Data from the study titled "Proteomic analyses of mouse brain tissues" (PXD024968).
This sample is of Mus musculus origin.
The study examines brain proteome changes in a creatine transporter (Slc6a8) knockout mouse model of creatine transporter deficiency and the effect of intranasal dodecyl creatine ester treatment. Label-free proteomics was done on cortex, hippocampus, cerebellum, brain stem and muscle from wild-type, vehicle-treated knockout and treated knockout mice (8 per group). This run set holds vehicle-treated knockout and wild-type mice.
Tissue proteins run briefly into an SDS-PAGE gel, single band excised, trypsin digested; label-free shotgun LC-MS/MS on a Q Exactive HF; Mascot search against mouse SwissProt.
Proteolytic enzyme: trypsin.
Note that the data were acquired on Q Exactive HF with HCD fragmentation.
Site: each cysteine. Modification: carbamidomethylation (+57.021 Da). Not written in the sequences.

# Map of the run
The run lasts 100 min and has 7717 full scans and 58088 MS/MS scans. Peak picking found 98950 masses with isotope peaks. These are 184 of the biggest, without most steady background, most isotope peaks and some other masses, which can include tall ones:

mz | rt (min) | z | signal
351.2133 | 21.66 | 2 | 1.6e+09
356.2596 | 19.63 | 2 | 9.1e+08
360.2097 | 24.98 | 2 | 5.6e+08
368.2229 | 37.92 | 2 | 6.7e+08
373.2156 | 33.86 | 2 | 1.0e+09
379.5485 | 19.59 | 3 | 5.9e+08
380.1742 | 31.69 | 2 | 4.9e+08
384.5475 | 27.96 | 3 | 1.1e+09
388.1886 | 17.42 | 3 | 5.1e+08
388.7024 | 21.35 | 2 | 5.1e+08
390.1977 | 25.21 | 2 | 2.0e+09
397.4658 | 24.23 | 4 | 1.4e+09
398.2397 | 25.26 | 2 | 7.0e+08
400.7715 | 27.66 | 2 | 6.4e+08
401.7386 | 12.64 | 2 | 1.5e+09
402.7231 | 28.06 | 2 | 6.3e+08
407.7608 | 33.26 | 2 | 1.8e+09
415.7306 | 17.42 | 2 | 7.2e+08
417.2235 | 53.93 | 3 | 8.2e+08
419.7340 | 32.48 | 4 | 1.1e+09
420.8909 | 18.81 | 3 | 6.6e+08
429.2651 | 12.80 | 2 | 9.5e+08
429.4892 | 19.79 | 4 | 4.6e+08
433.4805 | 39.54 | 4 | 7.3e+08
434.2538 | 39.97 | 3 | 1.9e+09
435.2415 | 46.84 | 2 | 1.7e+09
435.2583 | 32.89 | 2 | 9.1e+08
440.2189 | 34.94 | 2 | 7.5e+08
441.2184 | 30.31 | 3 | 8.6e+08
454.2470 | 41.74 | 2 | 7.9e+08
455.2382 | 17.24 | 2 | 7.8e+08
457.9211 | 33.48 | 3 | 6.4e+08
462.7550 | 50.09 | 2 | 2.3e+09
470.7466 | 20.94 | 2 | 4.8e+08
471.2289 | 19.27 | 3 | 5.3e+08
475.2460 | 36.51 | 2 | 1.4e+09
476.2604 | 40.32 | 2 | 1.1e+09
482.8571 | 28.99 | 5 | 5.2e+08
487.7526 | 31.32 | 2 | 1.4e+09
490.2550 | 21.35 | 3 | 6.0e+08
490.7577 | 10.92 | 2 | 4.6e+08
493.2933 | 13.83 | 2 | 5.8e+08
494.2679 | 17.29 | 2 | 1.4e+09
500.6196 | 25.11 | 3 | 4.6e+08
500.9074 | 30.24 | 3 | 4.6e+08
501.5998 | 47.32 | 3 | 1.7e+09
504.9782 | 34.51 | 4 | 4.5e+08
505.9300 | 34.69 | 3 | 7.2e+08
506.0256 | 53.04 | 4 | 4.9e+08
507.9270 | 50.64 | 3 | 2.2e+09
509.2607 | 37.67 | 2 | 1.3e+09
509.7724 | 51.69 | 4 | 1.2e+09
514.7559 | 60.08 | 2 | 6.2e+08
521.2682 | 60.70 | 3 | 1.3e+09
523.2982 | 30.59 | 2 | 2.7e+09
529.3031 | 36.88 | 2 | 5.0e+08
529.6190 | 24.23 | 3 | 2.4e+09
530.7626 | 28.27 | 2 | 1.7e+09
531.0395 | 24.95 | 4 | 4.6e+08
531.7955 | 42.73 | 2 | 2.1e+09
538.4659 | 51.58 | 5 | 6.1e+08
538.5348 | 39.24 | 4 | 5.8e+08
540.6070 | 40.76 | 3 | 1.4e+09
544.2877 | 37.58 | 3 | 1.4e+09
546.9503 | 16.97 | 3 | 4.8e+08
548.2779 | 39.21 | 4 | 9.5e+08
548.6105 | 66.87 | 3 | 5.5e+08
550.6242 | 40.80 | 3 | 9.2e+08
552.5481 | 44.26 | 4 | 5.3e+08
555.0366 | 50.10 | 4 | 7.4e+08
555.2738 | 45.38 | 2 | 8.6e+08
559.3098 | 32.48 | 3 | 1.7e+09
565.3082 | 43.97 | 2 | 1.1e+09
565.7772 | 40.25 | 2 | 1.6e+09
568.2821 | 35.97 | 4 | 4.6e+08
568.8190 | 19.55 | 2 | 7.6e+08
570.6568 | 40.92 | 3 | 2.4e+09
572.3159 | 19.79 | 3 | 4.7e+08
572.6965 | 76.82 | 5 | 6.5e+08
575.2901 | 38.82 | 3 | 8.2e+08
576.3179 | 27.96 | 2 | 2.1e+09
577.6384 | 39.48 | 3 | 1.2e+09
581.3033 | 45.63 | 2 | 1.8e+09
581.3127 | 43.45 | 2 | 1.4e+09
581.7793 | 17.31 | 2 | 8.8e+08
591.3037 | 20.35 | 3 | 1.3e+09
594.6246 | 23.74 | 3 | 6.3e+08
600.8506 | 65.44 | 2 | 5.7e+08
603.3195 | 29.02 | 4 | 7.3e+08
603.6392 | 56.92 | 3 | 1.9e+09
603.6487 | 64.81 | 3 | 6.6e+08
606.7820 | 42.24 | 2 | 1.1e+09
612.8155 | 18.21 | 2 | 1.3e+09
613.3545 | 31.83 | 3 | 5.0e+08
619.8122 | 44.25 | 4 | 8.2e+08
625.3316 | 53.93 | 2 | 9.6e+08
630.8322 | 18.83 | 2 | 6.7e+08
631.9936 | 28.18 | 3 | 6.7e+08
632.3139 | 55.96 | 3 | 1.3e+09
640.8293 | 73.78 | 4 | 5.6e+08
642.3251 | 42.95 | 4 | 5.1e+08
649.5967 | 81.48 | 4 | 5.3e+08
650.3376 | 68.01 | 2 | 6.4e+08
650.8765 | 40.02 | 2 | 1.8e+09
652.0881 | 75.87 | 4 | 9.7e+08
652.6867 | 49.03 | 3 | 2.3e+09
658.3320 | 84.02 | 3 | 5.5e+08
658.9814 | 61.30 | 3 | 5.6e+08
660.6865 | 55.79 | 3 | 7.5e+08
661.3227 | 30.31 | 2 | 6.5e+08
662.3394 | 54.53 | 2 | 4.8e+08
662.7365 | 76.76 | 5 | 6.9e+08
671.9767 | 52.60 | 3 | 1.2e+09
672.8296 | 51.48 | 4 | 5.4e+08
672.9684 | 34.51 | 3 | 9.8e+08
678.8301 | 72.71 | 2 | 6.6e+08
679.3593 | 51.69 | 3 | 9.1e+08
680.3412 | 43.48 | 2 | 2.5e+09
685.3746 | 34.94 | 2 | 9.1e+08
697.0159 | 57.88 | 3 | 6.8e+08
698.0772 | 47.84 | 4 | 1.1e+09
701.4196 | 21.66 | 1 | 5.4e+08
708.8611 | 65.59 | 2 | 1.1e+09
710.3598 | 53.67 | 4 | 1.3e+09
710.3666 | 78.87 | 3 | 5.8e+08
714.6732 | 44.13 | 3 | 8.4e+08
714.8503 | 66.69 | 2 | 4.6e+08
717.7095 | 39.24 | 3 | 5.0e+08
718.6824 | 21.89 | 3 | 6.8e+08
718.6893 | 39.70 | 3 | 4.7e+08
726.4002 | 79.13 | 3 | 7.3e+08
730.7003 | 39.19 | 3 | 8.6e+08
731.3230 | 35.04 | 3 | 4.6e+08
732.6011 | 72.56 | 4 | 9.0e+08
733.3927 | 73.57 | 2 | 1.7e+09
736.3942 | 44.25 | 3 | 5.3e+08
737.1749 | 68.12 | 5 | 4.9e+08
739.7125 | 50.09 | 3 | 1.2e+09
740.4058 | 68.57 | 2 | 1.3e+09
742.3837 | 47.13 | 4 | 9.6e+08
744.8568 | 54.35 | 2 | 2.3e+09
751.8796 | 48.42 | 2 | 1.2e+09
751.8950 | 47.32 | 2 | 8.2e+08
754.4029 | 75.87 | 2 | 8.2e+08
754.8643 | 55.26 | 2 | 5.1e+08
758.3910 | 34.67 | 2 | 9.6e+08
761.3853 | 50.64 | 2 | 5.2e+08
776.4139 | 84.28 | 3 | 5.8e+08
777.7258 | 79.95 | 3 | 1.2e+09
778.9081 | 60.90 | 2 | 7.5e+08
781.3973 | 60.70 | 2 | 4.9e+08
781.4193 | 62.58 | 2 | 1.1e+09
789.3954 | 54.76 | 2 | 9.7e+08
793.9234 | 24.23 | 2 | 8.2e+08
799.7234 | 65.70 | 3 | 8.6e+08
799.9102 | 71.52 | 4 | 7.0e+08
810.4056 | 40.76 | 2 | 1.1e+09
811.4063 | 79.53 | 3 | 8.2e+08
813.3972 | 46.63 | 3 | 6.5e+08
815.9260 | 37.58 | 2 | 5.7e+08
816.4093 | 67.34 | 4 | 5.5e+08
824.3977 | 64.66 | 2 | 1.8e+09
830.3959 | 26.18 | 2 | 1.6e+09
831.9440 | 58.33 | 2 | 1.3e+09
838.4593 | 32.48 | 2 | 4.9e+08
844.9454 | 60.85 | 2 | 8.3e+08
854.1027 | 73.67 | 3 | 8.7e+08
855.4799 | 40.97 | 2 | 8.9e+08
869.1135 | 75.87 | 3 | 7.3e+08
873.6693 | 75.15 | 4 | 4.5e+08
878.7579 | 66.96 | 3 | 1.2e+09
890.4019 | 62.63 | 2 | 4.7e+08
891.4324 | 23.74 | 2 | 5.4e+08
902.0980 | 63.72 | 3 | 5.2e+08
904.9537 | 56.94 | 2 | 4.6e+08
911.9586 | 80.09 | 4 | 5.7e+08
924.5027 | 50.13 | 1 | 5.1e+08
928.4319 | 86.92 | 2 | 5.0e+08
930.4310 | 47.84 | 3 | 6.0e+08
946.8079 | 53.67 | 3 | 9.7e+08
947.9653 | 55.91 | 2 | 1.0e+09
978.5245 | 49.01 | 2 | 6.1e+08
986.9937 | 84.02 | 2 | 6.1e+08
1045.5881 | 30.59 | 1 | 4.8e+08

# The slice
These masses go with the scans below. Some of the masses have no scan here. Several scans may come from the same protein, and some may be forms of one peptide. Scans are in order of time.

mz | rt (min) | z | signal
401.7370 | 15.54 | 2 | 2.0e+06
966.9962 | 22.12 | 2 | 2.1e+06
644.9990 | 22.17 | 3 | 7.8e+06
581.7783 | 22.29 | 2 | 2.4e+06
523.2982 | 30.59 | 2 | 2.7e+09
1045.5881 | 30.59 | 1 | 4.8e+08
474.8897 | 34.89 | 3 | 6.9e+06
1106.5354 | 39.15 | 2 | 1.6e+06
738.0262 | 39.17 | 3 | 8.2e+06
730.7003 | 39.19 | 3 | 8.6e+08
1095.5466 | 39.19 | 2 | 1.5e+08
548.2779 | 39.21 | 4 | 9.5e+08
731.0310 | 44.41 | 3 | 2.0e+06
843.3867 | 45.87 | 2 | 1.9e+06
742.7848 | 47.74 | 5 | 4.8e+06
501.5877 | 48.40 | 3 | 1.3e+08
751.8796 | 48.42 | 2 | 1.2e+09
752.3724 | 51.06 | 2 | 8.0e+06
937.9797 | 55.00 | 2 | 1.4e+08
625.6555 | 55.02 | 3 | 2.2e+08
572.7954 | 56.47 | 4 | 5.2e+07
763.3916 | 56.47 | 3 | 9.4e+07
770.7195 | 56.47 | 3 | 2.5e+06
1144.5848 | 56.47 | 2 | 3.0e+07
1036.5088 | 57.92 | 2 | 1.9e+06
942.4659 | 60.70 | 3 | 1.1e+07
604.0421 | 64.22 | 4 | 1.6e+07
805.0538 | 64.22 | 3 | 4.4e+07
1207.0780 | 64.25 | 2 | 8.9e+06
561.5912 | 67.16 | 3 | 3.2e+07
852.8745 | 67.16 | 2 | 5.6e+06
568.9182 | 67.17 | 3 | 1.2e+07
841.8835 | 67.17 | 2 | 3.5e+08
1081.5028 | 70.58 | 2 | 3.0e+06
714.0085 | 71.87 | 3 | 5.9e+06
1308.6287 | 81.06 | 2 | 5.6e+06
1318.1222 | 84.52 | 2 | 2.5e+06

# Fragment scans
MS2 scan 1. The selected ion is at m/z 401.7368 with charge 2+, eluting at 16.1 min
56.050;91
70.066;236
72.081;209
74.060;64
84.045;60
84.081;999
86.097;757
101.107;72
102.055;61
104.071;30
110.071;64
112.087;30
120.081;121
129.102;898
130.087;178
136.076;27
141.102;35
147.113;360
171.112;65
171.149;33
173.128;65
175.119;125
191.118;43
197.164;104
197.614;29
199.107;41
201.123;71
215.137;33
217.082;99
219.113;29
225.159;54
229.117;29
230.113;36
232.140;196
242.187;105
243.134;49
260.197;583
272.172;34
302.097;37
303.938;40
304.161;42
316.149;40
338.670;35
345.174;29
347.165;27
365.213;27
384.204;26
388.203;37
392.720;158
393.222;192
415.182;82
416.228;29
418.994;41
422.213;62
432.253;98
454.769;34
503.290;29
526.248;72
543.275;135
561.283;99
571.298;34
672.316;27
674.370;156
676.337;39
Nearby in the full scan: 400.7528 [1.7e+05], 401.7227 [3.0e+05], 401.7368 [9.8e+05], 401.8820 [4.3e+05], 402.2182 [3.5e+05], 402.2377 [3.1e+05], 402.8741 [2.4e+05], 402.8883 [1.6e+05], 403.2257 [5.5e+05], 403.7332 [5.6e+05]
Identified fragments: 84.045 [immonium E-H2O], 84.081 [immonium K-NH3], 86.097 [immonium L/I], 101.107 [a1], 102.055 [immonium E], 129.102 [y1-H2O], 130.087 [y1-NH3], 147.113 [y1], 225.159 [b2-NH3], 242.187 [b2], 260.197 [y2], 302.097 [internal EGD], 393.222 [precursor-NH3^2], 415.182 [internal LEGD], 432.253 [y4], 526.248 [b5-NH3], 543.275 [b5], 561.283 [y5], 674.370 [y6]
Candidates: {"KLEGDLK": "toss-up, 50%", "KLEGDIK": "toss-up, 50%"}
From: Myosin-4 (Myh4, Q5SX39) (or a close relative)

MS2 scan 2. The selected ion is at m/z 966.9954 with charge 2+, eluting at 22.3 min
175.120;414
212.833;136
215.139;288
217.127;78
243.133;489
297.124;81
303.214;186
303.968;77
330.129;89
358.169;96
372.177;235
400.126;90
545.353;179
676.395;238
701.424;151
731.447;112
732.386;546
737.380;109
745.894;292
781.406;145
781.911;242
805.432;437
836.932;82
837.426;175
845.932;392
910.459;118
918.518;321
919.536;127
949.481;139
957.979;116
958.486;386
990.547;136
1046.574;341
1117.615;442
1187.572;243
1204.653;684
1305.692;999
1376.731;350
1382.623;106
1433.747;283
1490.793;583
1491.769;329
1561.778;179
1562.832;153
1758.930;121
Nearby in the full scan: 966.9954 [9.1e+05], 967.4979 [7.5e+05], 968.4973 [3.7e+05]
Identified fragments: 175.120 [y1], 215.139 [a2], 243.133 [b2], 303.214 [y2], 330.129 [internal EEA], 372.177 [b3], 545.353 [y4], 676.395 [y5], 737.380 [y14-NH3^2], 745.894 [y14^2], 781.406 [y15^2], 781.911 [y15^2 13C], 805.432 [y6], 836.932 [y16-H2O^2], 837.426 [y16-NH3^2], 845.932 [y16^2], 910.459 [y17^2], 918.518 [y7], 957.979 [precursor-H2O^2], 958.486 [precursor-NH3^2], 1046.574 [y8], 1117.615 [y9], 1204.653 [y10], 1305.692 [y11], 1376.731 [y12], 1433.747 [y13], 1490.793 [y14]
Candidates: {"LEEAGGATSAQIEMNKKR": "near certain, 99%"}
From: Myosin-4 (Myh4, Q5SX39) (or a close relative)

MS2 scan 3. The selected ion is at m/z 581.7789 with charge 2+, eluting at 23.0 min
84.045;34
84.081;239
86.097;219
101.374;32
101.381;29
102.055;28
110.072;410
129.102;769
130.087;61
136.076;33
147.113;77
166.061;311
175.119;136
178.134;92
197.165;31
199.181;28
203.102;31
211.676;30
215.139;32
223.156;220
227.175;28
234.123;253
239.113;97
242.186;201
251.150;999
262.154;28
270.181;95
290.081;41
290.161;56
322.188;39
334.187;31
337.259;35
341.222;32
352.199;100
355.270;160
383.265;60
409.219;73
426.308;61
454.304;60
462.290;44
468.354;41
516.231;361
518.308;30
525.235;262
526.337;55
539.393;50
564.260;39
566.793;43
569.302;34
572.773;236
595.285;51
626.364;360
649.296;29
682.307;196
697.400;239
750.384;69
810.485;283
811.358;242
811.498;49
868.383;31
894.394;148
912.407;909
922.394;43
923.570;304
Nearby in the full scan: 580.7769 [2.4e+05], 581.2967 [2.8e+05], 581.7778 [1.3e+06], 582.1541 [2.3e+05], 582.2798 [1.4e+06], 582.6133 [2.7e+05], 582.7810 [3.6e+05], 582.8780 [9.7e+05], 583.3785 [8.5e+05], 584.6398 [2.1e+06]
Identified fragments: 84.045 [immonium E-H2O], 86.097 [immonium L/I], 102.055 [immonium E], 110.072 [immonium H], 175.119 [y1], 223.156 [a2], 239.113 [internal HT], 251.150 [b2], 262.154 [y2], 334.187 [b3-H2O], 352.199 [b3], 409.219 [y3], 516.231 [y9-H2O^2], 525.235 [y9^2], 572.773 [precursor-H2O^2], 595.285 [y5], 811.358 [y7], 894.394 [y8-H2O], 912.407 [y8]
Candidates: {"LHTESGEFSR": "near certain, 99%"}
From: Myosin-4 (Myh4, Q5SX39)

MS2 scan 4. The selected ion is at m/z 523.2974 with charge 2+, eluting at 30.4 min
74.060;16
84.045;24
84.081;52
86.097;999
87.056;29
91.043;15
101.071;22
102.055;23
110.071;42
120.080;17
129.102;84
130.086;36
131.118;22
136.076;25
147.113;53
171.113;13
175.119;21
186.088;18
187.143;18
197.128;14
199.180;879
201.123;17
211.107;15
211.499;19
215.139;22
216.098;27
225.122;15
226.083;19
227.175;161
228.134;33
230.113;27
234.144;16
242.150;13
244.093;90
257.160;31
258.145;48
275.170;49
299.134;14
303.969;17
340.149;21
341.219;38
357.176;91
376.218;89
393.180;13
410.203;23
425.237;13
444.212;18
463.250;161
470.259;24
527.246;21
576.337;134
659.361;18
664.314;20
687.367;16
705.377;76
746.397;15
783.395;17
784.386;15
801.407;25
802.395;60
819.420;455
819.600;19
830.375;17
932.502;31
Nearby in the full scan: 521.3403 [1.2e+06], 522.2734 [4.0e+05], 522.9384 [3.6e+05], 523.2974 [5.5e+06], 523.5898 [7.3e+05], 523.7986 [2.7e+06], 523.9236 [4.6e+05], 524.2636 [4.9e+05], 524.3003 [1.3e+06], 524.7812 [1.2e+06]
Identified fragments: 74.060 [immonium T], 84.045 [immonium E-H2O], 84.081 [immonium K-NH3], 86.097 [immonium L/I], 87.056 [immonium N], 101.071 [immonium Q], 102.055 [immonium E], 129.102 [y1-H2O], 130.086 [y1-NH3], 147.113 [y1], 199.180 [a2], 201.123 [internal LS], 216.098 [internal NE-CO], 226.083 [internal NE-H2O], 227.175 [b2], 228.134 [internal IN], 230.113 [internal TQ], 244.093 [internal NE], 257.160 [y2-H2O], 258.145 [y2-NH3], 275.170 [y2], 341.219 [b3], 357.176 [internal INE], 376.218 [y3], 444.212 [internal NELS], 463.250 [y4], 470.259 [b4], 576.337 [y5], 687.367 [y6-H2O], 705.377 [y6], 801.407 [y7-H2O], 802.395 [y7-NH3], 819.420 [y7], 932.502 [y8]
Candidates: {"LINELSTQK": "near certain, 99%"}
From: Myosin-4 (Myh4, Q5SX39)

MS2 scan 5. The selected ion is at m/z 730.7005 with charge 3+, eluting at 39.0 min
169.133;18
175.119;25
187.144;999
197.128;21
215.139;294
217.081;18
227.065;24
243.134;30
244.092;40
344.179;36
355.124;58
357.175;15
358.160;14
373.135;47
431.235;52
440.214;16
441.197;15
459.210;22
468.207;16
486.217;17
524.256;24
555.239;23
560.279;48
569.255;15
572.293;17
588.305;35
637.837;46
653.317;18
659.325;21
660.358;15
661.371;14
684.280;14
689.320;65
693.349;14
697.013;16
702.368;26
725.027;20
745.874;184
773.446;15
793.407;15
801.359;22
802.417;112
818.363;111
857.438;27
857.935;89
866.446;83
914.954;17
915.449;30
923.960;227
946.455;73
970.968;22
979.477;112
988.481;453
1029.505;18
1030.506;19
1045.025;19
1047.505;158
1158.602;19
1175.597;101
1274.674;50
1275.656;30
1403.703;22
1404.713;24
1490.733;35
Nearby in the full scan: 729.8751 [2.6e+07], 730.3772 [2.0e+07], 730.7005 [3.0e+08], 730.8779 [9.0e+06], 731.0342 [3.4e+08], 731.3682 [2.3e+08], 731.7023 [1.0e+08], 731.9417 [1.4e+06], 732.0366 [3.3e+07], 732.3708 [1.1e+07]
Identified fragments: 175.119 [y1], 187.144 [a2], 197.128 [b2-H2O], 215.139 [b2], 217.081 [internal SE], 243.134 [internal LE], 244.092 [internal DQ], 344.179 [b3], 355.124 [internal EDQ-H2O], 357.175 [internal DQL], 358.160 [internal LED], 373.135 [internal EDQ], 431.235 [y3], 441.197 [b4-H2O], 459.210 [b4], 486.217 [internal LEDQ], 524.256 [y8^2], 560.279 [y4], 569.255 [b5-H2O], 572.293 [b10^2], 588.305 [y9^2], 637.837 [y10^2], 659.325 [y16^3], 689.320 [y5], 693.349 [y11-H2O^2], 697.013 [y17^3], 725.027 [precursor-NH3^3], 745.874 [y12^2], 793.407 [y13-H2O^2], 802.417 [y13^2], 818.363 [y6], 857.438 [y14-H2O^2], 857.935 [y14-NH3^2], 866.446 [y14^2], 914.954 [y15-H2O^2], 915.449 [y15-NH3^2], 923.960 [y15^2], 946.455 [y7], 979.477 [y16-H2O^2], 988.481 [y16^2], 1045.025 [y17^2], 1047.505 [y8], 1175.597 [y9], 1274.674 [y10], 1403.703 [y11], 1404.713 [y11 13C], 1490.733 [y12]
Candidates: {"TLEDQLSEVKTKEEEQQR": "near certain, 99%"}
From: Myosin-4 (Myh4, Q5SX39)

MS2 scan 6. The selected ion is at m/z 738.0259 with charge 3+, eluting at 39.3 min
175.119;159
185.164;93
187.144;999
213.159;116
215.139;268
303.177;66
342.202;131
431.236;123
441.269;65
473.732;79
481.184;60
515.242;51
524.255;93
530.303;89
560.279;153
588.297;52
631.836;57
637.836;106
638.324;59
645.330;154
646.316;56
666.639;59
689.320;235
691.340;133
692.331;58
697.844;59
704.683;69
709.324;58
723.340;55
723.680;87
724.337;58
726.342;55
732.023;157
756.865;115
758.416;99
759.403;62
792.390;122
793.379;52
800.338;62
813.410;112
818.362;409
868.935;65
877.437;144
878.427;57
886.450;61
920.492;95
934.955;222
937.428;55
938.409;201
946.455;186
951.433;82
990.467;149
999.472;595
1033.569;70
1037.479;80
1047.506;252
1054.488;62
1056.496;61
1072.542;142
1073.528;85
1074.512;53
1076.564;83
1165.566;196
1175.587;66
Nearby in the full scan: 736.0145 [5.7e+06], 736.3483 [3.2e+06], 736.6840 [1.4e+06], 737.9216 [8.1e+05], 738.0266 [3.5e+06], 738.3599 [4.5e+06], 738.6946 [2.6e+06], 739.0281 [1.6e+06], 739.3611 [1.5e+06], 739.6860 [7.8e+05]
Relative to scan 5, the neutral mass is about 21.98 Da heavier. The peaks in common include that scan's y3, y4, y5, y6, y7, y8, y8^2 and y10^2. Moved by the same mass, divided by the ion's charge: scan 5's y12^2 to 756.865, y13^2 to 813.410, y14^2 to 877.437, y15^2 to 934.955, y16^2 to 999.472.
Identified fragments: 175.119 [y1], 187.144 [a2], 215.139 [b2], 303.177 [y2], 431.236 [y3], 473.732 [y7^2], 524.255 [y8^2], 560.279 [y4], 637.836 [y10^2], 689.320 [y5], 732.023 [precursor-H2O^3], 756.865 [y12^2], 813.410 [y13^2], 818.362 [y6], 877.437 [y14^2], 934.955 [y15^2], 938.409 [b8], 946.455 [y7], 990.467 [y16-H2O^2], 999.472 [y16^2], 1037.479 [b9], 1047.506 [y8], 1165.566 [b10]
Candidates: {"TLEDQLSEVKTKEEEQQR, carrying a sodium ion in place of a proton (+21.982 Da) at an undetermined site": "very likely, 90%"}
From: Myosin-4 (Myh4, Q5SX39)

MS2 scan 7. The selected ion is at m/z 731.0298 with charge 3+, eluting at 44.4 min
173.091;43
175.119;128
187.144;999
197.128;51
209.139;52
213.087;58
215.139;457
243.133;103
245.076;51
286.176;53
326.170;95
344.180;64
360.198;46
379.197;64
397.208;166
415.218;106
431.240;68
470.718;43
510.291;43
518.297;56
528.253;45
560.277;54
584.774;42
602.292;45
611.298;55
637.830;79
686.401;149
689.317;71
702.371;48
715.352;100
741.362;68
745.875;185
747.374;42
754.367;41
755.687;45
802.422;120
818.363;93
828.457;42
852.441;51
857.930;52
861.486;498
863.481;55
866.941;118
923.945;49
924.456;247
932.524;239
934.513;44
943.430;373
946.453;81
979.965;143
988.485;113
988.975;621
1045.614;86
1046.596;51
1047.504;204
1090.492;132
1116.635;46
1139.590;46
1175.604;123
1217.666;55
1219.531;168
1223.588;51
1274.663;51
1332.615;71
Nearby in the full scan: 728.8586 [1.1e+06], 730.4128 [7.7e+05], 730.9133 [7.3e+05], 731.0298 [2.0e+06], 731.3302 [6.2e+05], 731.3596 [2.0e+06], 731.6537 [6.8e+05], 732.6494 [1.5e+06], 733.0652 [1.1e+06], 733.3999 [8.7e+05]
Against scan 5, the neutral mass is about 0.99 Da heavier. Shared peaks include scan 5's y6, y7, y8, y9, y10, y10^2, y12^2 and y13^2. Shifted by that mass, divided by the ion's charge: scan 5's y14^2 to 866.941, y15^2 to 924.456, y16^2 to 988.975.
Identified fragments: 175.119 [y1], 187.144 [a2], 197.128 [b2-H2O], 215.139 [b2], 243.133 [internal LE], 245.076 [internal ED], 326.170 [b3-H2O], 344.180 [b3], 431.240 [y3], 560.277 [y4], 637.830 [y10^2], 689.317 [y5], 702.371 [y11^2], 745.875 [y12^2], 802.422 [y13^2], 818.363 [y6], 857.930 [y14-H2O^2], 866.941 [y14^2], 924.456 [y15^2], 946.453 [y7], 979.965 [y16-H2O^2], 988.975 [y16^2], 1047.504 [y8], 1175.604 [y9], 1274.663 [y10]
Candidates: {"TLEDQ(deam)LSEVKTKEEEQQR": "near certain, 99%"}
From: Myosin-4 (Myh4, Q5SX39)

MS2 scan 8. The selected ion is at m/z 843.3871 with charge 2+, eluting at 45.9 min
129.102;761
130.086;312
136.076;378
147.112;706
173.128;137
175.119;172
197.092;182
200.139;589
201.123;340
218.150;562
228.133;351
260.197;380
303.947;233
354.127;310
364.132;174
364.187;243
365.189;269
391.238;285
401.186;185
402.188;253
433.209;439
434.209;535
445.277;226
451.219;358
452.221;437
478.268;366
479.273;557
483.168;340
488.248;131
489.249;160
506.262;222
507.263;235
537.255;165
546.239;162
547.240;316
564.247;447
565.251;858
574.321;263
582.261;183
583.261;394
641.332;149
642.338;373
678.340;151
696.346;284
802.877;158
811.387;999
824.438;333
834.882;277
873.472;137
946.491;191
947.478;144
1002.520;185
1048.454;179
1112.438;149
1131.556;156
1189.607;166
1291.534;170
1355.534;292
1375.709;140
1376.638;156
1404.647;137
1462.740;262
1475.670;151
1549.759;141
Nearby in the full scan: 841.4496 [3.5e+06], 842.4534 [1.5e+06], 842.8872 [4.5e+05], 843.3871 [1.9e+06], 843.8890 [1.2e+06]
Identified fragments: 129.102 [y1-H2O], 130.086 [y1-NH3], 147.112 [y1], 200.139 [a2], 201.123 [y2-NH3], 218.150 [y2], 228.133 [b2], 445.277 [y4], 574.321 [y5], 811.387 [precursor-CH4SO^2], 834.882 [precursor-NH3^2], 1048.454 [b10-CH4SO], 1112.438 [b10], 1291.534 [b12-CH4SO], 1355.534 [b12]
Candidates: {"NLTEEM(ox)AGLDENIAK, carrying a sodium ion in place of a proton (+21.982 Da) at an undetermined site": "toss-up, 40%"}
From: Myosin-4 (Myh4, Q5SX39) (or a close relative), if the peptide is right

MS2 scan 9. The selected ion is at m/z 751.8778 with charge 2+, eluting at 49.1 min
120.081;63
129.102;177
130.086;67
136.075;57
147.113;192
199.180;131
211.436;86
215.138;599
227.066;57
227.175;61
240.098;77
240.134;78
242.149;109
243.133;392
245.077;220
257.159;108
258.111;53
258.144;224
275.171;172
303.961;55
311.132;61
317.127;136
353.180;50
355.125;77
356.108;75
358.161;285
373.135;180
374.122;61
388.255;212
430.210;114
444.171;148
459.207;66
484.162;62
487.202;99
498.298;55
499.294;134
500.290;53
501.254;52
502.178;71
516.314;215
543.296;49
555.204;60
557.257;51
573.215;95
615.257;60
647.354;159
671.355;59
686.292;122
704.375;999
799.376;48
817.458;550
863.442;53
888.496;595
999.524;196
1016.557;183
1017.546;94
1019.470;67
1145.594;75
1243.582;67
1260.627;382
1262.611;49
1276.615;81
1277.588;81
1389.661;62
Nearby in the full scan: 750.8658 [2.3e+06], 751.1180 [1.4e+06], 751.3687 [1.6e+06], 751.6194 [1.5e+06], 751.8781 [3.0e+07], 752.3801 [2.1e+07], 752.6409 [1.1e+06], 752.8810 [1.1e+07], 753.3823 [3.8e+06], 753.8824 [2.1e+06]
Identified fragments: 129.102 [y1-H2O], 130.086 [y1-NH3], 147.113 [y1], 215.138 [a2], 227.066 [internal ED-H2O], 242.149 [internal QL], 243.133 [b2], 245.077 [internal ED], 257.159 [y2-H2O], 258.144 [y2-NH3], 275.171 [y2], 317.127 [internal GMQ], 355.125 [internal DEQ-H2O], 356.108 [internal EDE-H2O], 358.161 [b3], 373.135 [internal DEQ], 374.122 [internal EDE], 388.255 [y3], 430.210 [internal LGMQ], 444.171 [internal DEQA], 459.207 [a4], 487.202 [b4], 502.178 [internal EDEQ], 516.314 [y4], 615.257 [b5], 647.354 [y5], 686.292 [b6], 704.375 [y6], 799.376 [b7], 817.458 [y7], 888.496 [y8], 999.524 [y9-NH3], 1016.557 [y9], 1145.594 [y10], 1260.627 [y11], 1389.661 [y12]
Candidates: {"IEDEQALGMQLQK": "near certain, 99%"}
From: Myosin-4 (Myh4, Q5SX39) (or a close relative)

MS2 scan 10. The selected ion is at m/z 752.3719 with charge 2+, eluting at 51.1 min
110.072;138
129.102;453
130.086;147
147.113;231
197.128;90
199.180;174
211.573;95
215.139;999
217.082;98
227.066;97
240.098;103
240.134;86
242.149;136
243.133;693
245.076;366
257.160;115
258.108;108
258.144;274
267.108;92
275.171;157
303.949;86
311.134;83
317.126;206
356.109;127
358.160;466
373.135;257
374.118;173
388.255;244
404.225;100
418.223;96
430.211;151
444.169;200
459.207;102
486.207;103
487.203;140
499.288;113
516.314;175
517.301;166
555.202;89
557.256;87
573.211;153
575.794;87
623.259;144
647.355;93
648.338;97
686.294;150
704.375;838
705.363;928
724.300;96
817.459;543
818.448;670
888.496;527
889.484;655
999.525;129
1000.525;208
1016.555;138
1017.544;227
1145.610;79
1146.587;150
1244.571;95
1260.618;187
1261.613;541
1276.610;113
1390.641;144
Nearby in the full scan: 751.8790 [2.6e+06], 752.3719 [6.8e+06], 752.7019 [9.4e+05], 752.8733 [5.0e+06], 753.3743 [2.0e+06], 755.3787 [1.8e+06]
Compared with scan 9, the neutral mass is about 0.99 Da heavier. Shared peaks include that scan's b2, b3, b4, b6, y1, y2 and y3. Moved by the same mass: that scan's y4 to 517.301, y5 to 648.338, y6 to 705.363, y7 to 818.448, y8 to 889.484.
Identified fragments: 129.102 [y1-H2O], 130.086 [y1-NH3], 147.113 [y1], 215.139 [a2], 217.082 [internal ED-CO], 227.066 [internal ED-H2O], 240.098 [internal EQ-H2O], 242.149 [internal LQ], 243.133 [b2], 245.076 [internal ED], 257.160 [y2-H2O], 258.108 [internal EQ], 258.144 [y2-NH3], 275.171 [y2], 356.109 [internal EDE-H2O], 358.160 [b3], 373.135 [internal DEQ], 374.118 [internal EDE], 388.255 [y3], 459.207 [a4], 487.203 [b4], 499.288 [y4-H2O], 517.301 [y4], 648.338 [y5], 686.294 [b6], 705.363 [y6], 818.448 [y7], 889.484 [y8], 1000.525 [y9-NH3], 1017.544 [y9], 1146.587 [y10], 1244.571 [y11-NH3], 1261.613 [y11], 1390.641 [y12]
Candidates: {"IEDEQALGMQ(deam)LQK": "likely, 80%", "IEDEQ(deam)ALGMQLQK": "long shot, 10%"}
From: Myosin-4 (Myh4, Q5SX39) (or a close relative)

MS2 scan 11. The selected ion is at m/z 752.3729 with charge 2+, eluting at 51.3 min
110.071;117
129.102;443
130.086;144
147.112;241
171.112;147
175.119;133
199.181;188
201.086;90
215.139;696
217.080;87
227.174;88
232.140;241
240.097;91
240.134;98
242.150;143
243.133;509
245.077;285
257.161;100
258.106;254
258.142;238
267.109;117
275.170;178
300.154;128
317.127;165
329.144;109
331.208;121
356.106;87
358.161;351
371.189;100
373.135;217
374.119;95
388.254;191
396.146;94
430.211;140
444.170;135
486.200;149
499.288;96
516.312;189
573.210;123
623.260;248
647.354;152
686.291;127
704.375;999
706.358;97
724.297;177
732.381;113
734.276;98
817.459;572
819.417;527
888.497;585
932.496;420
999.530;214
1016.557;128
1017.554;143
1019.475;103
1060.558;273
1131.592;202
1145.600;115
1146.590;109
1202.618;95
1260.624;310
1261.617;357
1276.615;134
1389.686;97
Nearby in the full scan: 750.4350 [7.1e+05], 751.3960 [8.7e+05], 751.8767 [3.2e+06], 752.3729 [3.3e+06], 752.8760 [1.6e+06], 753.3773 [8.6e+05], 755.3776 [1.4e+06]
Identified fragments: 129.102 [y1-H2O], 130.086 [y1-NH3], 147.112 [y1], 171.112 [internal LG], 215.139 [a2], 217.080 [internal ED-CO], 240.097 [internal EQ-H2O], 242.150 [internal QL], 243.133 [b2], 245.077 [internal ED], 257.161 [y2-H2O], 258.106 [internal EQ], 258.142 [y2-NH3], 275.170 [y2], 317.127 [internal GMQ], 329.144 [internal EQA], 356.106 [internal EDE-H2O], 358.161 [b3], 373.135 [internal DEQ], 374.119 [internal EDE], 388.254 [y3], 430.211 [internal LGMQ], 444.170 [internal DEQA], 499.288 [y4-NH3], 516.312 [y4], 647.354 [y5], 704.375 [y6], 817.459 [y7], 888.497 [y8], 999.530 [y9-NH3], 1016.557 [y9], 1017.554 [y9 13C], 1145.600 [y10], 1260.624 [y11], 1261.617 [y11 13C]
Candidates: {"IEDEQALGMQLQK at M+1": "very likely, 90%"}
From: Myosin-4 (Myh4, Q5SX39) (or a close relative)

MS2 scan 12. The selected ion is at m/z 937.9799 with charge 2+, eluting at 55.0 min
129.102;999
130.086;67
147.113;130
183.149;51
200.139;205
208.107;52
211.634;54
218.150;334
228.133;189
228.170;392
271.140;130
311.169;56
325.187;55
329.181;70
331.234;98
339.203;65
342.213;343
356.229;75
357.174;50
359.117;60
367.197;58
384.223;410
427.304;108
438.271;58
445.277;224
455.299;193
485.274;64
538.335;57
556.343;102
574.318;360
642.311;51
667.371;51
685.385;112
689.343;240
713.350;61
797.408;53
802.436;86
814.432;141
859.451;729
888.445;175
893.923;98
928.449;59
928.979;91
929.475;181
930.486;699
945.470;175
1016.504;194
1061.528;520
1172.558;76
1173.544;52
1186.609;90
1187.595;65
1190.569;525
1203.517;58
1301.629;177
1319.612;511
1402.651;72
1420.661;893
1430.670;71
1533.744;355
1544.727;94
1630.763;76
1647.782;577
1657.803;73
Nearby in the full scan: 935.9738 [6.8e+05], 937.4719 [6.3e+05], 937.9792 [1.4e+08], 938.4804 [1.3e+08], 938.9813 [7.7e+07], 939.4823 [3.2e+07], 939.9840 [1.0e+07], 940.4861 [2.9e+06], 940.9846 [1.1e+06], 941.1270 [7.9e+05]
Identified fragments: 129.102 [y1-H2O], 130.086 [y1-NH3], 147.113 [y1], 200.139 [y2-H2O], 218.150 [y2], 228.133 [internal NL], 228.170 [b2], 311.169 [internal NLT-H2O], 325.187 [b3-NH3], 329.181 [internal NLT], 331.234 [y3], 342.213 [b3], 356.229 [internal KNL], 357.174 [internal ENI], 359.117 [internal DEN], 427.304 [a4], 438.271 [b4-NH3], 445.277 [y4], 455.299 [b4], 538.335 [b5-H2O], 556.343 [b5], 574.318 [y5], 642.311 [b12-H2O^2], 667.371 [b6-H2O], 685.385 [b6], 689.343 [y6], 797.408 [b7-NH3], 802.436 [y7], 814.432 [b7], 859.451 [y8], 888.445 [y16^2], 928.449 [b8-NH3], 928.979 [precursor-H2O^2], 929.475 [precursor-NH3^2], 930.486 [y9], 945.470 [b8], 1016.504 [b9], 1061.528 [y10], 1172.558 [y11-H2O], 1173.544 [y11-NH3], 1186.609 [b11], 1190.569 [y11], 1301.629 [b12], 1319.612 [y12], 1402.651 [y13-H2O], 1420.661 [y13], 1430.670 [b13], 1533.744 [y14], 1544.727 [b14], 1630.763 [y15-NH3], 1647.782 [y15], 1657.803 [b15]
Candidates: {"VKNLTEEMAGLDENIAK": "near certain, 99%"}
From: Myosin-4 (Myh4, Q5SX39) (or a close relative)

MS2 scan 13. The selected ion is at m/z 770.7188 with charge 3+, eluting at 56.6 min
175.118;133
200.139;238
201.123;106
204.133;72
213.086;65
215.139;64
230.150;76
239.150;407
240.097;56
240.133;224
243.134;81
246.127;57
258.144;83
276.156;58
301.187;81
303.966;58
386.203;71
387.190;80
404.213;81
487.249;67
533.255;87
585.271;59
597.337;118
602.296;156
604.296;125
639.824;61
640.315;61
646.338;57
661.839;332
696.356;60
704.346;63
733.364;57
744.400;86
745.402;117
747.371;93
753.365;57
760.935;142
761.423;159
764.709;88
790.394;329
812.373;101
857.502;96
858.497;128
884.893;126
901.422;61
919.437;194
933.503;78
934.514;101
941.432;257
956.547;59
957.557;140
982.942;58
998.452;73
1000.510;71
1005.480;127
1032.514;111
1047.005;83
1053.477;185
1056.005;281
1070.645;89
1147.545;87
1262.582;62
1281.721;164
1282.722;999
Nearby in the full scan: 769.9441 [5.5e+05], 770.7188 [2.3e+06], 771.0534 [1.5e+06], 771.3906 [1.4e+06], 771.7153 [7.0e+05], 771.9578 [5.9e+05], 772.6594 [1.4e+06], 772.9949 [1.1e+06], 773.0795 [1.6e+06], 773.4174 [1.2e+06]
Identified fragments: 200.139 [b2], 258.144 [y2-H2O], 276.156 [y2], 301.187 [b3], 386.203 [y3-H2O], 387.190 [y3-NH3], 404.213 [y3], 533.255 [y4], 639.824 [b11^2], 646.338 [y5], 696.356 [b12^2], 733.364 [y6], 764.709 [precursor-H2O^3], 790.394 [y7], 884.893 [y15^2], 901.422 [y8-H2O], 919.437 [y8], 941.432 [y16^2], 1005.480 [y17^2], 1032.514 [y9], 1047.005 [y18-H2O^2], 1056.005 [y18^2], 1147.545 [y10]
Candidates: {"AKTKLEQQVDDLEGSLEQEK with a sodium ion in place of a proton (+21.982 Da) (unlocalised)": "very likely, 90%"}
From: Myosin-4 (Myh4, Q5SX39) (or a close relative)

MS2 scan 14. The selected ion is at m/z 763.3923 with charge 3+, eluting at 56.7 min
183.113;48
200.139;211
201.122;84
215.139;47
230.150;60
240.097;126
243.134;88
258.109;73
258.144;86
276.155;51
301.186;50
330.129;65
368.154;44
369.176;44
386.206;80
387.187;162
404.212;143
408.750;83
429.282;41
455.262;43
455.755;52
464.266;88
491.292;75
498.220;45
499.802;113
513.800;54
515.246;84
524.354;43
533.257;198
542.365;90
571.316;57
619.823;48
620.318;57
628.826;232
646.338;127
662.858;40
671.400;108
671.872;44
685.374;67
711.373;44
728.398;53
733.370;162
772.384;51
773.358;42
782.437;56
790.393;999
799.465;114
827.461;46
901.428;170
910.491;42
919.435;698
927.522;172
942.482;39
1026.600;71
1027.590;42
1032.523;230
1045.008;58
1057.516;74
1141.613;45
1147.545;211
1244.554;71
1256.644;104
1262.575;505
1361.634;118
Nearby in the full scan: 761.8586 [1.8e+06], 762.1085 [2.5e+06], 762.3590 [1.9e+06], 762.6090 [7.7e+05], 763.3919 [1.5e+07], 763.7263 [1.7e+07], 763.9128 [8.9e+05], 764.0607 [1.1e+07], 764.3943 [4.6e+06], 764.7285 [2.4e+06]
Relative to scan 13, this peptide measures about 21.98 Da lighter. Recurring here: scan 13's y3, y4, y5, y6, y7, y8, y9 and y10. Shifted by that mass, divided by the ion's charge: scan 13's b11^2 to 628.826, b12^2 to 685.374, y18^2 to 1045.008.
Identified fragments: 183.113 [b2-NH3], 200.139 [b2], 201.122 [internal SL], 215.139 [internal LE-CO], 230.150 [internal KT], 240.097 [internal EQ-H2O], 243.134 [internal LE], 258.109 [internal EQ], 258.144 [y2-H2O], 276.155 [y2], 301.186 [b3], 330.129 [internal VDD], 386.206 [y3-H2O], 387.187 [y3-NH3], 404.212 [y3], 429.282 [b4], 455.262 [b8-H2O^2], 455.755 [b8-NH3^2], 464.266 [b8^2], 513.800 [b9^2], 515.246 [y4-H2O], 524.354 [b5-H2O], 533.257 [y4], 542.365 [b5], 571.316 [b10^2], 619.823 [b11-H2O^2], 620.318 [b11-NH3^2], 628.826 [b11^2], 646.338 [y5], 671.400 [b6], 685.374 [b12^2], 733.370 [y6], 772.384 [y7-H2O], 773.358 [y7-NH3], 782.437 [b7-NH3], 790.393 [y7], 799.465 [b7], 901.428 [y8-H2O], 910.491 [b8-NH3], 919.435 [y8], 927.522 [b8], 1026.600 [b9], 1032.523 [y9], 1045.008 [y18^2], 1141.613 [b10], 1147.545 [y10], 1244.554 [y11-H2O], 1256.644 [b11], 1262.575 [y11], 1361.634 [y12]
Candidates: {"AKTKLEQQVDDLEGSLEQEK": "near certain, 99%"}
From: Myosin-4 (Myh4, Q5SX39) (or a close relative)

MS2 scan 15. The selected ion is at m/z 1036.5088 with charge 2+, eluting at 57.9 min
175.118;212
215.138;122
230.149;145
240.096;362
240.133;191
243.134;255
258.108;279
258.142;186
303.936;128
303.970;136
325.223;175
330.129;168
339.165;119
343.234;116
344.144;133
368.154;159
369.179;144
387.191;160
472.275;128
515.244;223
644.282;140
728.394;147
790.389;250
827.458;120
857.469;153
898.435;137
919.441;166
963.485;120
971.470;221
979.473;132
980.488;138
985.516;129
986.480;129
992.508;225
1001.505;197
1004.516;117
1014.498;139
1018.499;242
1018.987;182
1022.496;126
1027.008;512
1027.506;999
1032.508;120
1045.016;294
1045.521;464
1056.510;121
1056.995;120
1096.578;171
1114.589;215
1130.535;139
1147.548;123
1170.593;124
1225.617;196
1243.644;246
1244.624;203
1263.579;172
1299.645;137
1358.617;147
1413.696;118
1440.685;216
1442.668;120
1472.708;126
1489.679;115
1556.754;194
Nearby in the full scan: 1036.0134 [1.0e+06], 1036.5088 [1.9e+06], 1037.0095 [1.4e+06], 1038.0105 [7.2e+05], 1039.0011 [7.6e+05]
Identified fragments: none made
Candidates: unknown

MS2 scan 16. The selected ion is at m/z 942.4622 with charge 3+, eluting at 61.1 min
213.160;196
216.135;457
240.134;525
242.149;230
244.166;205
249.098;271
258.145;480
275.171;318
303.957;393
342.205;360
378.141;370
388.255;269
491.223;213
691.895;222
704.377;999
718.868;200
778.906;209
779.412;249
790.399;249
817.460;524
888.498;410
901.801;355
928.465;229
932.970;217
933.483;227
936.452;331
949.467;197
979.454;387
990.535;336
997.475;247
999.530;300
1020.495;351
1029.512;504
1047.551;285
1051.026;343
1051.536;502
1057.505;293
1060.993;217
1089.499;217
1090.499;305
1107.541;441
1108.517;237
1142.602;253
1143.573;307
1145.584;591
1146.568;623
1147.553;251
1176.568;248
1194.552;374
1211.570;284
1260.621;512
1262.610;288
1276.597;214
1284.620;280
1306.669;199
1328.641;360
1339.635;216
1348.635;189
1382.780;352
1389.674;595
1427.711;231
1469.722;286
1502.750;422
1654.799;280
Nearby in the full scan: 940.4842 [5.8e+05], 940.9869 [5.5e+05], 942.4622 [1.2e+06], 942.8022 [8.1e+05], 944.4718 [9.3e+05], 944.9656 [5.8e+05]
Compared with scan 9, the neutral mass is about 1322.62 Da heavier. Recurring here: that scan's y2, y3, y6, y7, y8, y11 and y12.
Identified fragments: 240.134 [b2-H2O], 242.149 [internal ALG], 258.145 [b2], 275.171 [y2], 388.255 [y3], 704.377 [y6], 817.460 [y7], 888.498 [y8], 936.452 [precursor-H2O^3], 979.454 [b8], 999.530 [y9-NH3], 1090.499 [b9-H2O], 1146.568 [y20^2], 1260.621 [y11], 1284.620 [y22^2], 1389.674 [y12], 1502.750 [y13]
Candidates: {"KEFEMSNLQ(deam)SKIEDEQALGMQLQK": "very likely, 85%", "KEFEMSN(deam)LQSKIEDEQALGMQLQK": "long shot, 5%"}
From: Myosin-4 (Myh4, Q5SX39) (or a close relative)

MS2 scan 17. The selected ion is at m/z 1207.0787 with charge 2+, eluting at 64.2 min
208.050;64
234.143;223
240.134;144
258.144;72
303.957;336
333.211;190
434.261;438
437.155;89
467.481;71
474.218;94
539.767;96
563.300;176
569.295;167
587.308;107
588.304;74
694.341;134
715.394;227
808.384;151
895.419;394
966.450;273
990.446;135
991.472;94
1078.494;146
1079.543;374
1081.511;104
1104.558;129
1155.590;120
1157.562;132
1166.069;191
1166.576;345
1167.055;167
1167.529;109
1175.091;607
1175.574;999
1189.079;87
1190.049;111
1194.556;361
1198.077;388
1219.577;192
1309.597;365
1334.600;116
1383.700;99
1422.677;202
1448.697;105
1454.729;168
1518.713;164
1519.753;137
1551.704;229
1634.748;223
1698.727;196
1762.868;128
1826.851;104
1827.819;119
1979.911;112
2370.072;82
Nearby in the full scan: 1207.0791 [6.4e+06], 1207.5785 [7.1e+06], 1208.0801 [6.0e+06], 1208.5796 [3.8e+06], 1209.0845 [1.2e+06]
Identified fragments: 234.143 [y2], 240.134 [b2-H2O], 258.144 [b2], 333.211 [y3], 434.261 [y4], 474.218 [b4], 563.300 [y5], 569.295 [b5-H2O], 587.308 [b5], 694.341 [y6], 715.394 [b6], 808.384 [y7], 895.419 [y8], 966.450 [y9], 990.446 [b17^2], 991.472 [b8], 1078.494 [y19^2], 1079.543 [y10], 1081.511 [b19-H2O^2], 1104.558 [b9], 1155.590 [b10-CH4SO], 1194.556 [y11], 1198.077 [precursor-H2O^2], 1219.577 [b10], 1309.597 [y12], 1334.600 [b11], 1383.700 [b12-CH4SO], 1422.677 [y13], 1454.729 [b13-CH4SO], 1518.713 [b13], 1551.704 [y14], 1634.748 [y15-CH4SO], 1698.727 [y15], 1826.851 [y16], 1979.911 [b17]
Candidates: {"EKSELKM(ox)EIDDLASNMETVSK": "near certain, 99%"}
From: Myosin-4 (Myh4, Q5SX39)

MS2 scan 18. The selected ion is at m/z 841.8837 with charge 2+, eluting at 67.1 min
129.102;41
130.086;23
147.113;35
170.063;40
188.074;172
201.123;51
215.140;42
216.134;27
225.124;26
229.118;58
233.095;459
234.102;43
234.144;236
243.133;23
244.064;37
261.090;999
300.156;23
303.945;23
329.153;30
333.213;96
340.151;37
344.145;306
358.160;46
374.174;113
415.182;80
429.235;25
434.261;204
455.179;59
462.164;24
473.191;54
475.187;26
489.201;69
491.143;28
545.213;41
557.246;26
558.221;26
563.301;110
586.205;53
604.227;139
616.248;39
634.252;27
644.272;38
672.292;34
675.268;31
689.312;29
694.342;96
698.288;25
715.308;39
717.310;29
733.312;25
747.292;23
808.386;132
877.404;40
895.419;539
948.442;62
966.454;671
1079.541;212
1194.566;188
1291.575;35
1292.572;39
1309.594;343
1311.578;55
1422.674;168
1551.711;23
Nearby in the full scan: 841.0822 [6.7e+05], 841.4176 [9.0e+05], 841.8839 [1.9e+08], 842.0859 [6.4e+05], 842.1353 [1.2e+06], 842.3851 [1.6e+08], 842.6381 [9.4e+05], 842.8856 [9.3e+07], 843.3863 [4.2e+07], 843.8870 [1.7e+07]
Compared with scan 17, this peptide measures about 730.39 Da lighter. The peaks in common include that scan's y7, y8, y9, y10, y11, y12, y13 and y14. Shifted by that mass: that scan's b8 to 261.090 (b2 here), b9 to 374.174 (b3 here).
Identified fragments: 129.102 [y1-H2O], 130.086 [y1-NH3], 147.113 [y1], 201.123 [internal TV], 215.140 [internal EI-CO], 216.134 [y2-H2O], 225.124 [internal EI-H2O], 229.118 [internal ID], 233.095 [a2], 234.144 [y2], 243.133 [internal EI], 261.090 [b2], 300.156 [internal DLA], 333.213 [y3], 340.151 [internal EID-H2O], 344.145 [internal IDD], 358.160 [internal EID], 374.174 [b3], 415.182 [internal DDLA], 434.261 [y4], 462.164 [internal SNME], 489.201 [b4], 563.301 [y5], 604.227 [b5], 689.312 [a6], 694.342 [y6], 717.310 [b6], 808.386 [y7], 877.404 [y8-H2O], 895.419 [y8], 948.442 [y9-H2O], 966.454 [y9], 1079.541 [y10], 1194.566 [y11], 1291.575 [y12-H2O], 1292.572 [y12-NH3], 1309.594 [y12], 1422.674 [y13], 1551.711 [y14]
Candidates: {"MEIDDLASNMETVSK": "near certain, 99%"}
From: Myosin-4 (Myh4, Q5SX39)

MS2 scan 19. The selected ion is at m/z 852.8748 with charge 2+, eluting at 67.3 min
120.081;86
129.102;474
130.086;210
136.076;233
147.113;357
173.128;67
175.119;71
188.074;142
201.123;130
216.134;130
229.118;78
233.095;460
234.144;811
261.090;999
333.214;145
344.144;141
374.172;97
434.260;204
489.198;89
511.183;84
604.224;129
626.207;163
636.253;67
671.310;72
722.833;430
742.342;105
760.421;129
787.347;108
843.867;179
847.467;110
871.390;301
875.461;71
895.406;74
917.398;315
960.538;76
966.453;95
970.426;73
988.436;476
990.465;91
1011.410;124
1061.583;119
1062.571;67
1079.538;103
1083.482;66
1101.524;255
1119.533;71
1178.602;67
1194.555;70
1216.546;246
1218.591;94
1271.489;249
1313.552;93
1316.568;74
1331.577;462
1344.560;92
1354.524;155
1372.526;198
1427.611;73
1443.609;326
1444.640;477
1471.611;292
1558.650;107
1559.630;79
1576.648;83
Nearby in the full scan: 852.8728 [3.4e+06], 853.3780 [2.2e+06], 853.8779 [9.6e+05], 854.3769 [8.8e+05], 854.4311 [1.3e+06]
Relative to scan 18, this peptide measures about 21.98 Da heavier. Shared peaks include scan 18's b4, y1, y2, y3, y4, y8, y9 and y10. Moved by the same mass: that scan's b5 to 626.207, y11 to 1216.546, y12 to 1331.577, y13 to 1444.640.
Identified fragments: 129.102 [y1-H2O], 130.086 [y1-NH3], 147.113 [y1], 173.128 [internal TV-CO], 201.123 [internal TV], 216.134 [y2-H2O], 229.118 [internal ID], 233.095 [a2], 234.144 [y2], 261.090 [b2], 333.214 [y3], 374.172 [b3], 434.260 [y4], 489.198 [b4], 626.207 [b5], 722.833 [y13^2], 787.347 [y14^2], 843.867 [precursor-H2O^2], 895.406 [y8], 966.453 [y9], 1011.410 [b9], 1079.538 [y10], 1216.546 [y11], 1271.489 [b11], 1313.552 [y12-H2O], 1331.577 [y12], 1354.524 [b12-H2O], 1372.526 [b12], 1427.611 [y13-NH3], 1443.609 [a13], 1444.640 [y13], 1471.611 [b13], 1558.650 [b14]
Candidates: {"MEIDDLASNMETVSK + a sodium ion in place of a proton (+21.982 Da) (site open)": "very likely, 90%"}
From: Myosin-4 (Myh4, Q5SX39)

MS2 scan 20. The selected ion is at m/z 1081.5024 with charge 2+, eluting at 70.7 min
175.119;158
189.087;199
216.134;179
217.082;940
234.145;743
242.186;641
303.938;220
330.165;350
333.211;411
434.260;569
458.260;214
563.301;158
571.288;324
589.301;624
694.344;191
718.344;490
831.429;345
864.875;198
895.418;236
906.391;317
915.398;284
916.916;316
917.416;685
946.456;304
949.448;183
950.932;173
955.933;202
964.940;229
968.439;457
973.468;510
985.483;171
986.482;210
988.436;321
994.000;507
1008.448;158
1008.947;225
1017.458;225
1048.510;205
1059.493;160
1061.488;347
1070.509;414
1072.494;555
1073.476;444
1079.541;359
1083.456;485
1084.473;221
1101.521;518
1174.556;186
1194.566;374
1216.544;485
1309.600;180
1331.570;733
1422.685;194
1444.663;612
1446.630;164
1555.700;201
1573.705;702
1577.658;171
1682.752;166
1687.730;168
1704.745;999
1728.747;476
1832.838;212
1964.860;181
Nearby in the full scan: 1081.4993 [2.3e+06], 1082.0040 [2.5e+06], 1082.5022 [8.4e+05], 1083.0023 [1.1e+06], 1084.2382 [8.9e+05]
Identified fragments: none made
Candidates: no confident match

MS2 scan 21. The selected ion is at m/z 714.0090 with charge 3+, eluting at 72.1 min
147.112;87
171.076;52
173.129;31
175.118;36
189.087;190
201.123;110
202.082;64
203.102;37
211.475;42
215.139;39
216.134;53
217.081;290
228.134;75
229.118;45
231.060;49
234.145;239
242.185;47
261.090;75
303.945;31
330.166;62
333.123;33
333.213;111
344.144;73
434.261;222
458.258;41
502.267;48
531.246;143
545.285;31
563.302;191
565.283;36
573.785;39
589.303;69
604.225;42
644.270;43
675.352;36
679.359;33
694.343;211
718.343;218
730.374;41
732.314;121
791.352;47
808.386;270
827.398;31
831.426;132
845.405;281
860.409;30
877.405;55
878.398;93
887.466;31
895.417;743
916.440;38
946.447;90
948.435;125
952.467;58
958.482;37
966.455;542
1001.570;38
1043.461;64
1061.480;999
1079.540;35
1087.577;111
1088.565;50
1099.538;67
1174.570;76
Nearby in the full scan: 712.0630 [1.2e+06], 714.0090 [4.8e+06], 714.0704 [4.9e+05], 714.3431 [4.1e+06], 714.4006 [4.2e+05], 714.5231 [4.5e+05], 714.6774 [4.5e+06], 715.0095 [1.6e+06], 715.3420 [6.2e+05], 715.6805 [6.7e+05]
Relative to scan 18, the neutral mass is about 457.25 Da heavier. Recurring here: that scan's y3, y4, y5, y6, y7, y8, y9 and y10. Moved by the same mass: scan 18's b2 to 718.343 (b6 here), b3 to 831.426 (b7 here), b4 to 946.447 (b8 here), b5 to 1061.480 (b9 here), b6 to 1174.570 (b10 here).
Identified fragments: 147.112 [y1], 173.129 [internal TV-CO], 189.087 [a2], 201.123 [internal TV], 202.082 [internal SN], 216.134 [y2-H2O], 217.081 [b2], 229.118 [internal ID], 231.060 [internal DD], 234.145 [y2], 242.185 [internal LK], 261.090 [internal ME], 330.166 [b3], 333.123 [internal SNM], 333.213 [y3], 344.144 [internal IDD], 434.261 [y4], 458.258 [b4], 502.267 [internal ELKM], 531.246 [b9^2], 563.302 [y5], 589.303 [b5], 694.343 [y6], 718.343 [b6], 791.352 [y7-NH3], 808.386 [y7], 831.426 [b7], 877.405 [y8-H2O], 878.398 [y8-NH3], 895.417 [y8], 946.447 [b8], 966.455 [y9], 1043.461 [b9-H2O], 1061.480 [b9], 1079.540 [y10], 1174.570 [b10]
Candidates: {"SELKMEIDDLASNMETVSK": "near certain, 99%"}
From: Myosin-4 (Myh4, Q5SX39)

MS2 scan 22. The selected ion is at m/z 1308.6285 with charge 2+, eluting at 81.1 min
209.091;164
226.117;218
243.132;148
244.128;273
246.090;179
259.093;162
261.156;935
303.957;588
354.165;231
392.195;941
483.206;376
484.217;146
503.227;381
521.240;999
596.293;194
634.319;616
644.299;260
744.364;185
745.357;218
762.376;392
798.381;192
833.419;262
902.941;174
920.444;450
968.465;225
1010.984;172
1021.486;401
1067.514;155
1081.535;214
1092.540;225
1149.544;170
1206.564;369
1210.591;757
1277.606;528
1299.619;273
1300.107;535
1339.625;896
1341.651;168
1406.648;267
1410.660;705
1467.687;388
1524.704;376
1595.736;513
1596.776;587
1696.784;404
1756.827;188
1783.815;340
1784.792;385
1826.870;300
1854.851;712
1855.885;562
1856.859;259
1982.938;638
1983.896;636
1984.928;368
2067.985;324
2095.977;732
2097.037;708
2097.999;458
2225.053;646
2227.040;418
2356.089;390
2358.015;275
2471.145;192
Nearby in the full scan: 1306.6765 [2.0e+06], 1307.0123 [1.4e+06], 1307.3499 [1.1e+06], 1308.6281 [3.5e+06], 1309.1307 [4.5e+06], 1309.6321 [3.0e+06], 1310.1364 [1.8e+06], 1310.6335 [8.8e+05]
Identified fragments: 243.132 [b2], 244.128 [y2-NH3], 246.090 [internal MN], 261.156 [y2], 354.165 [b3], 392.195 [y3], 483.206 [b4], 503.227 [y4-H2O], 521.240 [y4], 596.293 [b5], 634.319 [y5], 744.364 [y6-H2O], 745.357 [y6-NH3], 762.376 [y6], 798.381 [b15^2], 833.419 [y7], 902.941 [y17^2], 920.444 [y8], 968.465 [b8], 1010.984 [y19^2], 1021.486 [y9], 1067.514 [y20^2], 1081.535 [b9], 1092.540 [y10], 1149.544 [y11], 1206.564 [y12], 1210.591 [b10], 1277.606 [y13], 1299.619 [precursor-H2O^2], 1300.107 [precursor-NH3^2], 1339.625 [b11], 1406.648 [y14], 1410.660 [b12], 1467.687 [b13], 1524.704 [b14], 1595.736 [b15], 1696.784 [b16], 1783.815 [b17], 1826.870 [a18], 1854.851 [b18], 1982.938 [b19], 2095.977 [b20], 2225.053 [b21], 2356.089 [b22]
Candidates: {"ELE(-h2o)EISERLEEAGGATSAQIEMNK": "toss-up, 50%", "ELEE(-h2o)ISERLEEAGGATSAQIEMNK": "long shot, 35%"}
From: Myosin-4 (Myh4, Q5SX39) (or a close relative)

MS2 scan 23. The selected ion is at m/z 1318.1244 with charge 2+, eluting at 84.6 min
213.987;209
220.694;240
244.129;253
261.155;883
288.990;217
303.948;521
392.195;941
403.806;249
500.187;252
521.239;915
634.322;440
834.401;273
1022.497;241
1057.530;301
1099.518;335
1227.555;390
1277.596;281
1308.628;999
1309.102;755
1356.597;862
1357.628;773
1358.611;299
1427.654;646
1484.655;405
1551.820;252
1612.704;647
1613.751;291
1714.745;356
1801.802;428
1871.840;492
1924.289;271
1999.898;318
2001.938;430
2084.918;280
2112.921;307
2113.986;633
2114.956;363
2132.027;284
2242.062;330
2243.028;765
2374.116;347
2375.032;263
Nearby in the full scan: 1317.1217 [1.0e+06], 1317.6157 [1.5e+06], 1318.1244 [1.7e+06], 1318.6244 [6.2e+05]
Identified fragments: 244.129 [y2-NH3], 261.155 [y2], 392.195 [y3], 521.239 [y4], 634.322 [y5], 834.401 [y7], 1022.497 [y9], 1309.102 [precursor-H2O^2], 1357.628 [b11], 1613.751 [b15], 2001.938 [b19]
Candidates: {"ELEEISERLEEAGGATSAQ(deam)IEMNK": "very likely, 85%"}
From: Myosin-4 (Myh4, Q5SX39) (or a close relative)

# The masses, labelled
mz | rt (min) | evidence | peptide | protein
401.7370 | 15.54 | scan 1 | KLEGDLK (I or L uncertain) | Myh4 (or a close relative)
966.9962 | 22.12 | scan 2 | LEEAGGATSAQIEMNKKR | Myh4 (or a close relative)
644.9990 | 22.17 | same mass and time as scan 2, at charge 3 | LEEAGGATSAQIEMNKKR | Myh4 (or a close relative)
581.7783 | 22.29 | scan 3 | LHTESGEFSR | Myh4
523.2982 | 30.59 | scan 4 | LINELSTQK | Myh4
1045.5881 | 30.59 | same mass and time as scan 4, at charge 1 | LINELSTQK | Myh4
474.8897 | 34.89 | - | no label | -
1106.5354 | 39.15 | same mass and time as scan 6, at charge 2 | TLEDQLSEVKTKEEEQQR and a sodium ion in place of a proton (+21.982 Da), position not fixed by the fragments | Myh4
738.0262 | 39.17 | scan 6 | TLEDQLSEVKTKEEEQQR + a sodium ion in place of a proton (+21.982 Da) (site open) | Myh4
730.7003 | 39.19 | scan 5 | TLEDQLSEVKTKEEEQQR | Myh4
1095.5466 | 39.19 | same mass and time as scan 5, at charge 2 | TLEDQLSEVKTKEEEQQR | Myh4
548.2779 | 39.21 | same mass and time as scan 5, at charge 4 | TLEDQLSEVKTKEEEQQR | Myh4
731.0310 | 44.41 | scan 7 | TLEDQ(deam)LSEVKTKEEEQQR | Myh4
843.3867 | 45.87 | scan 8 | NLTEEM(ox)AGLDENIAK plus a sodium ion in place of a proton (+21.982 Da), site not determined (only a guess) | Myh4 (or a close relative), if the peptide is right
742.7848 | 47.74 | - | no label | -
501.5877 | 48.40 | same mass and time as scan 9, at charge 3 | IEDEQALGMQLQK | Myh4 (or a close relative)
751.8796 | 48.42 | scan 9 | IEDEQALGMQLQK | Myh4 (or a close relative)
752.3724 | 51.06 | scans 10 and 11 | IEDEQALGMQLQK at M+1 | Myh4 (or a close relative)
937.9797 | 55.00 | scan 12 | VKNLTEEMAGLDENIAK | Myh4 (or a close relative)
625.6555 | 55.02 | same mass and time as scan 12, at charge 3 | VKNLTEEMAGLDENIAK | Myh4 (or a close relative)
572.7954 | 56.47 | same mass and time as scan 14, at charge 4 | AKTKLEQQVDDLEGSLEQEK | Myh4 (or a close relative)
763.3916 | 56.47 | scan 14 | AKTKLEQQVDDLEGSLEQEK | Myh4 (or a close relative)
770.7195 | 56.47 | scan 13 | AKTKLEQQVDDLEGSLEQEK with a sodium ion in place of a proton (+21.982 Da) (unlocalised) | Myh4 (or a close relative)
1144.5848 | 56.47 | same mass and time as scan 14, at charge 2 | AKTKLEQQVDDLEGSLEQEK | Myh4 (or a close relative)
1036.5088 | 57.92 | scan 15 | no label | -
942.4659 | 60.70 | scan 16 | KEFEMSNLQ(deam)SKIEDEQALGMQLQK (site uncertain) | Myh4 (or a close relative)
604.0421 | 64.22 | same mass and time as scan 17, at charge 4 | EKSELKM(ox)EIDDLASNMETVSK | Myh4
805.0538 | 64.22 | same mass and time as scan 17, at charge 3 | EKSELKM(ox)EIDDLASNMETVSK | Myh4
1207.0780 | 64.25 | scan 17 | EKSELKM(ox)EIDDLASNMETVSK | Myh4
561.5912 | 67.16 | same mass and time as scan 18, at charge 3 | MEIDDLASNMETVSK | Myh4
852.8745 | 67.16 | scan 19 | MEIDDLASNMETVSK + a sodium ion in place of a proton (+21.982 Da) (site open) | Myh4
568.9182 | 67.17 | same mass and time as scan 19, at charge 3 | MEIDDLASNMETVSK and a sodium ion in place of a proton (+21.982 Da), position not fixed by the fragments | Myh4
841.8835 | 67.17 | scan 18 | MEIDDLASNMETVSK | Myh4
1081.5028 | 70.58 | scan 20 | no label | -
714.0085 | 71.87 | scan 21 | SELKMEIDDLASNMETVSK | Myh4
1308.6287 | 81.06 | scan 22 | ELE(-h2o)EISERLEEAGGATSAQIEMNK (site uncertain) | Myh4 (or a close relative)
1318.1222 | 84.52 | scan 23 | ELEEISERLEEAGGATSAQ(deam)IEMNK | Myh4 (or a close relative)

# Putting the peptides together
- Scans 1, 2, 3, 4, 5, 6, 7, 9, 10, 11, 12, 13, 14, 16, 17, 18, 19, 21, 22 and 23: 13 peptides of Myosin-4 (Myh4, Q5SX39). These scans cover residues 979-995, 1027-1046, 1058-1064, 1087-1110, 1146-1171, 1224-1244, 1255-1281 and 1284-1293 of its 1939 residues. 7 of the peptides could also come from a close relative. Scan 8 may belong here too.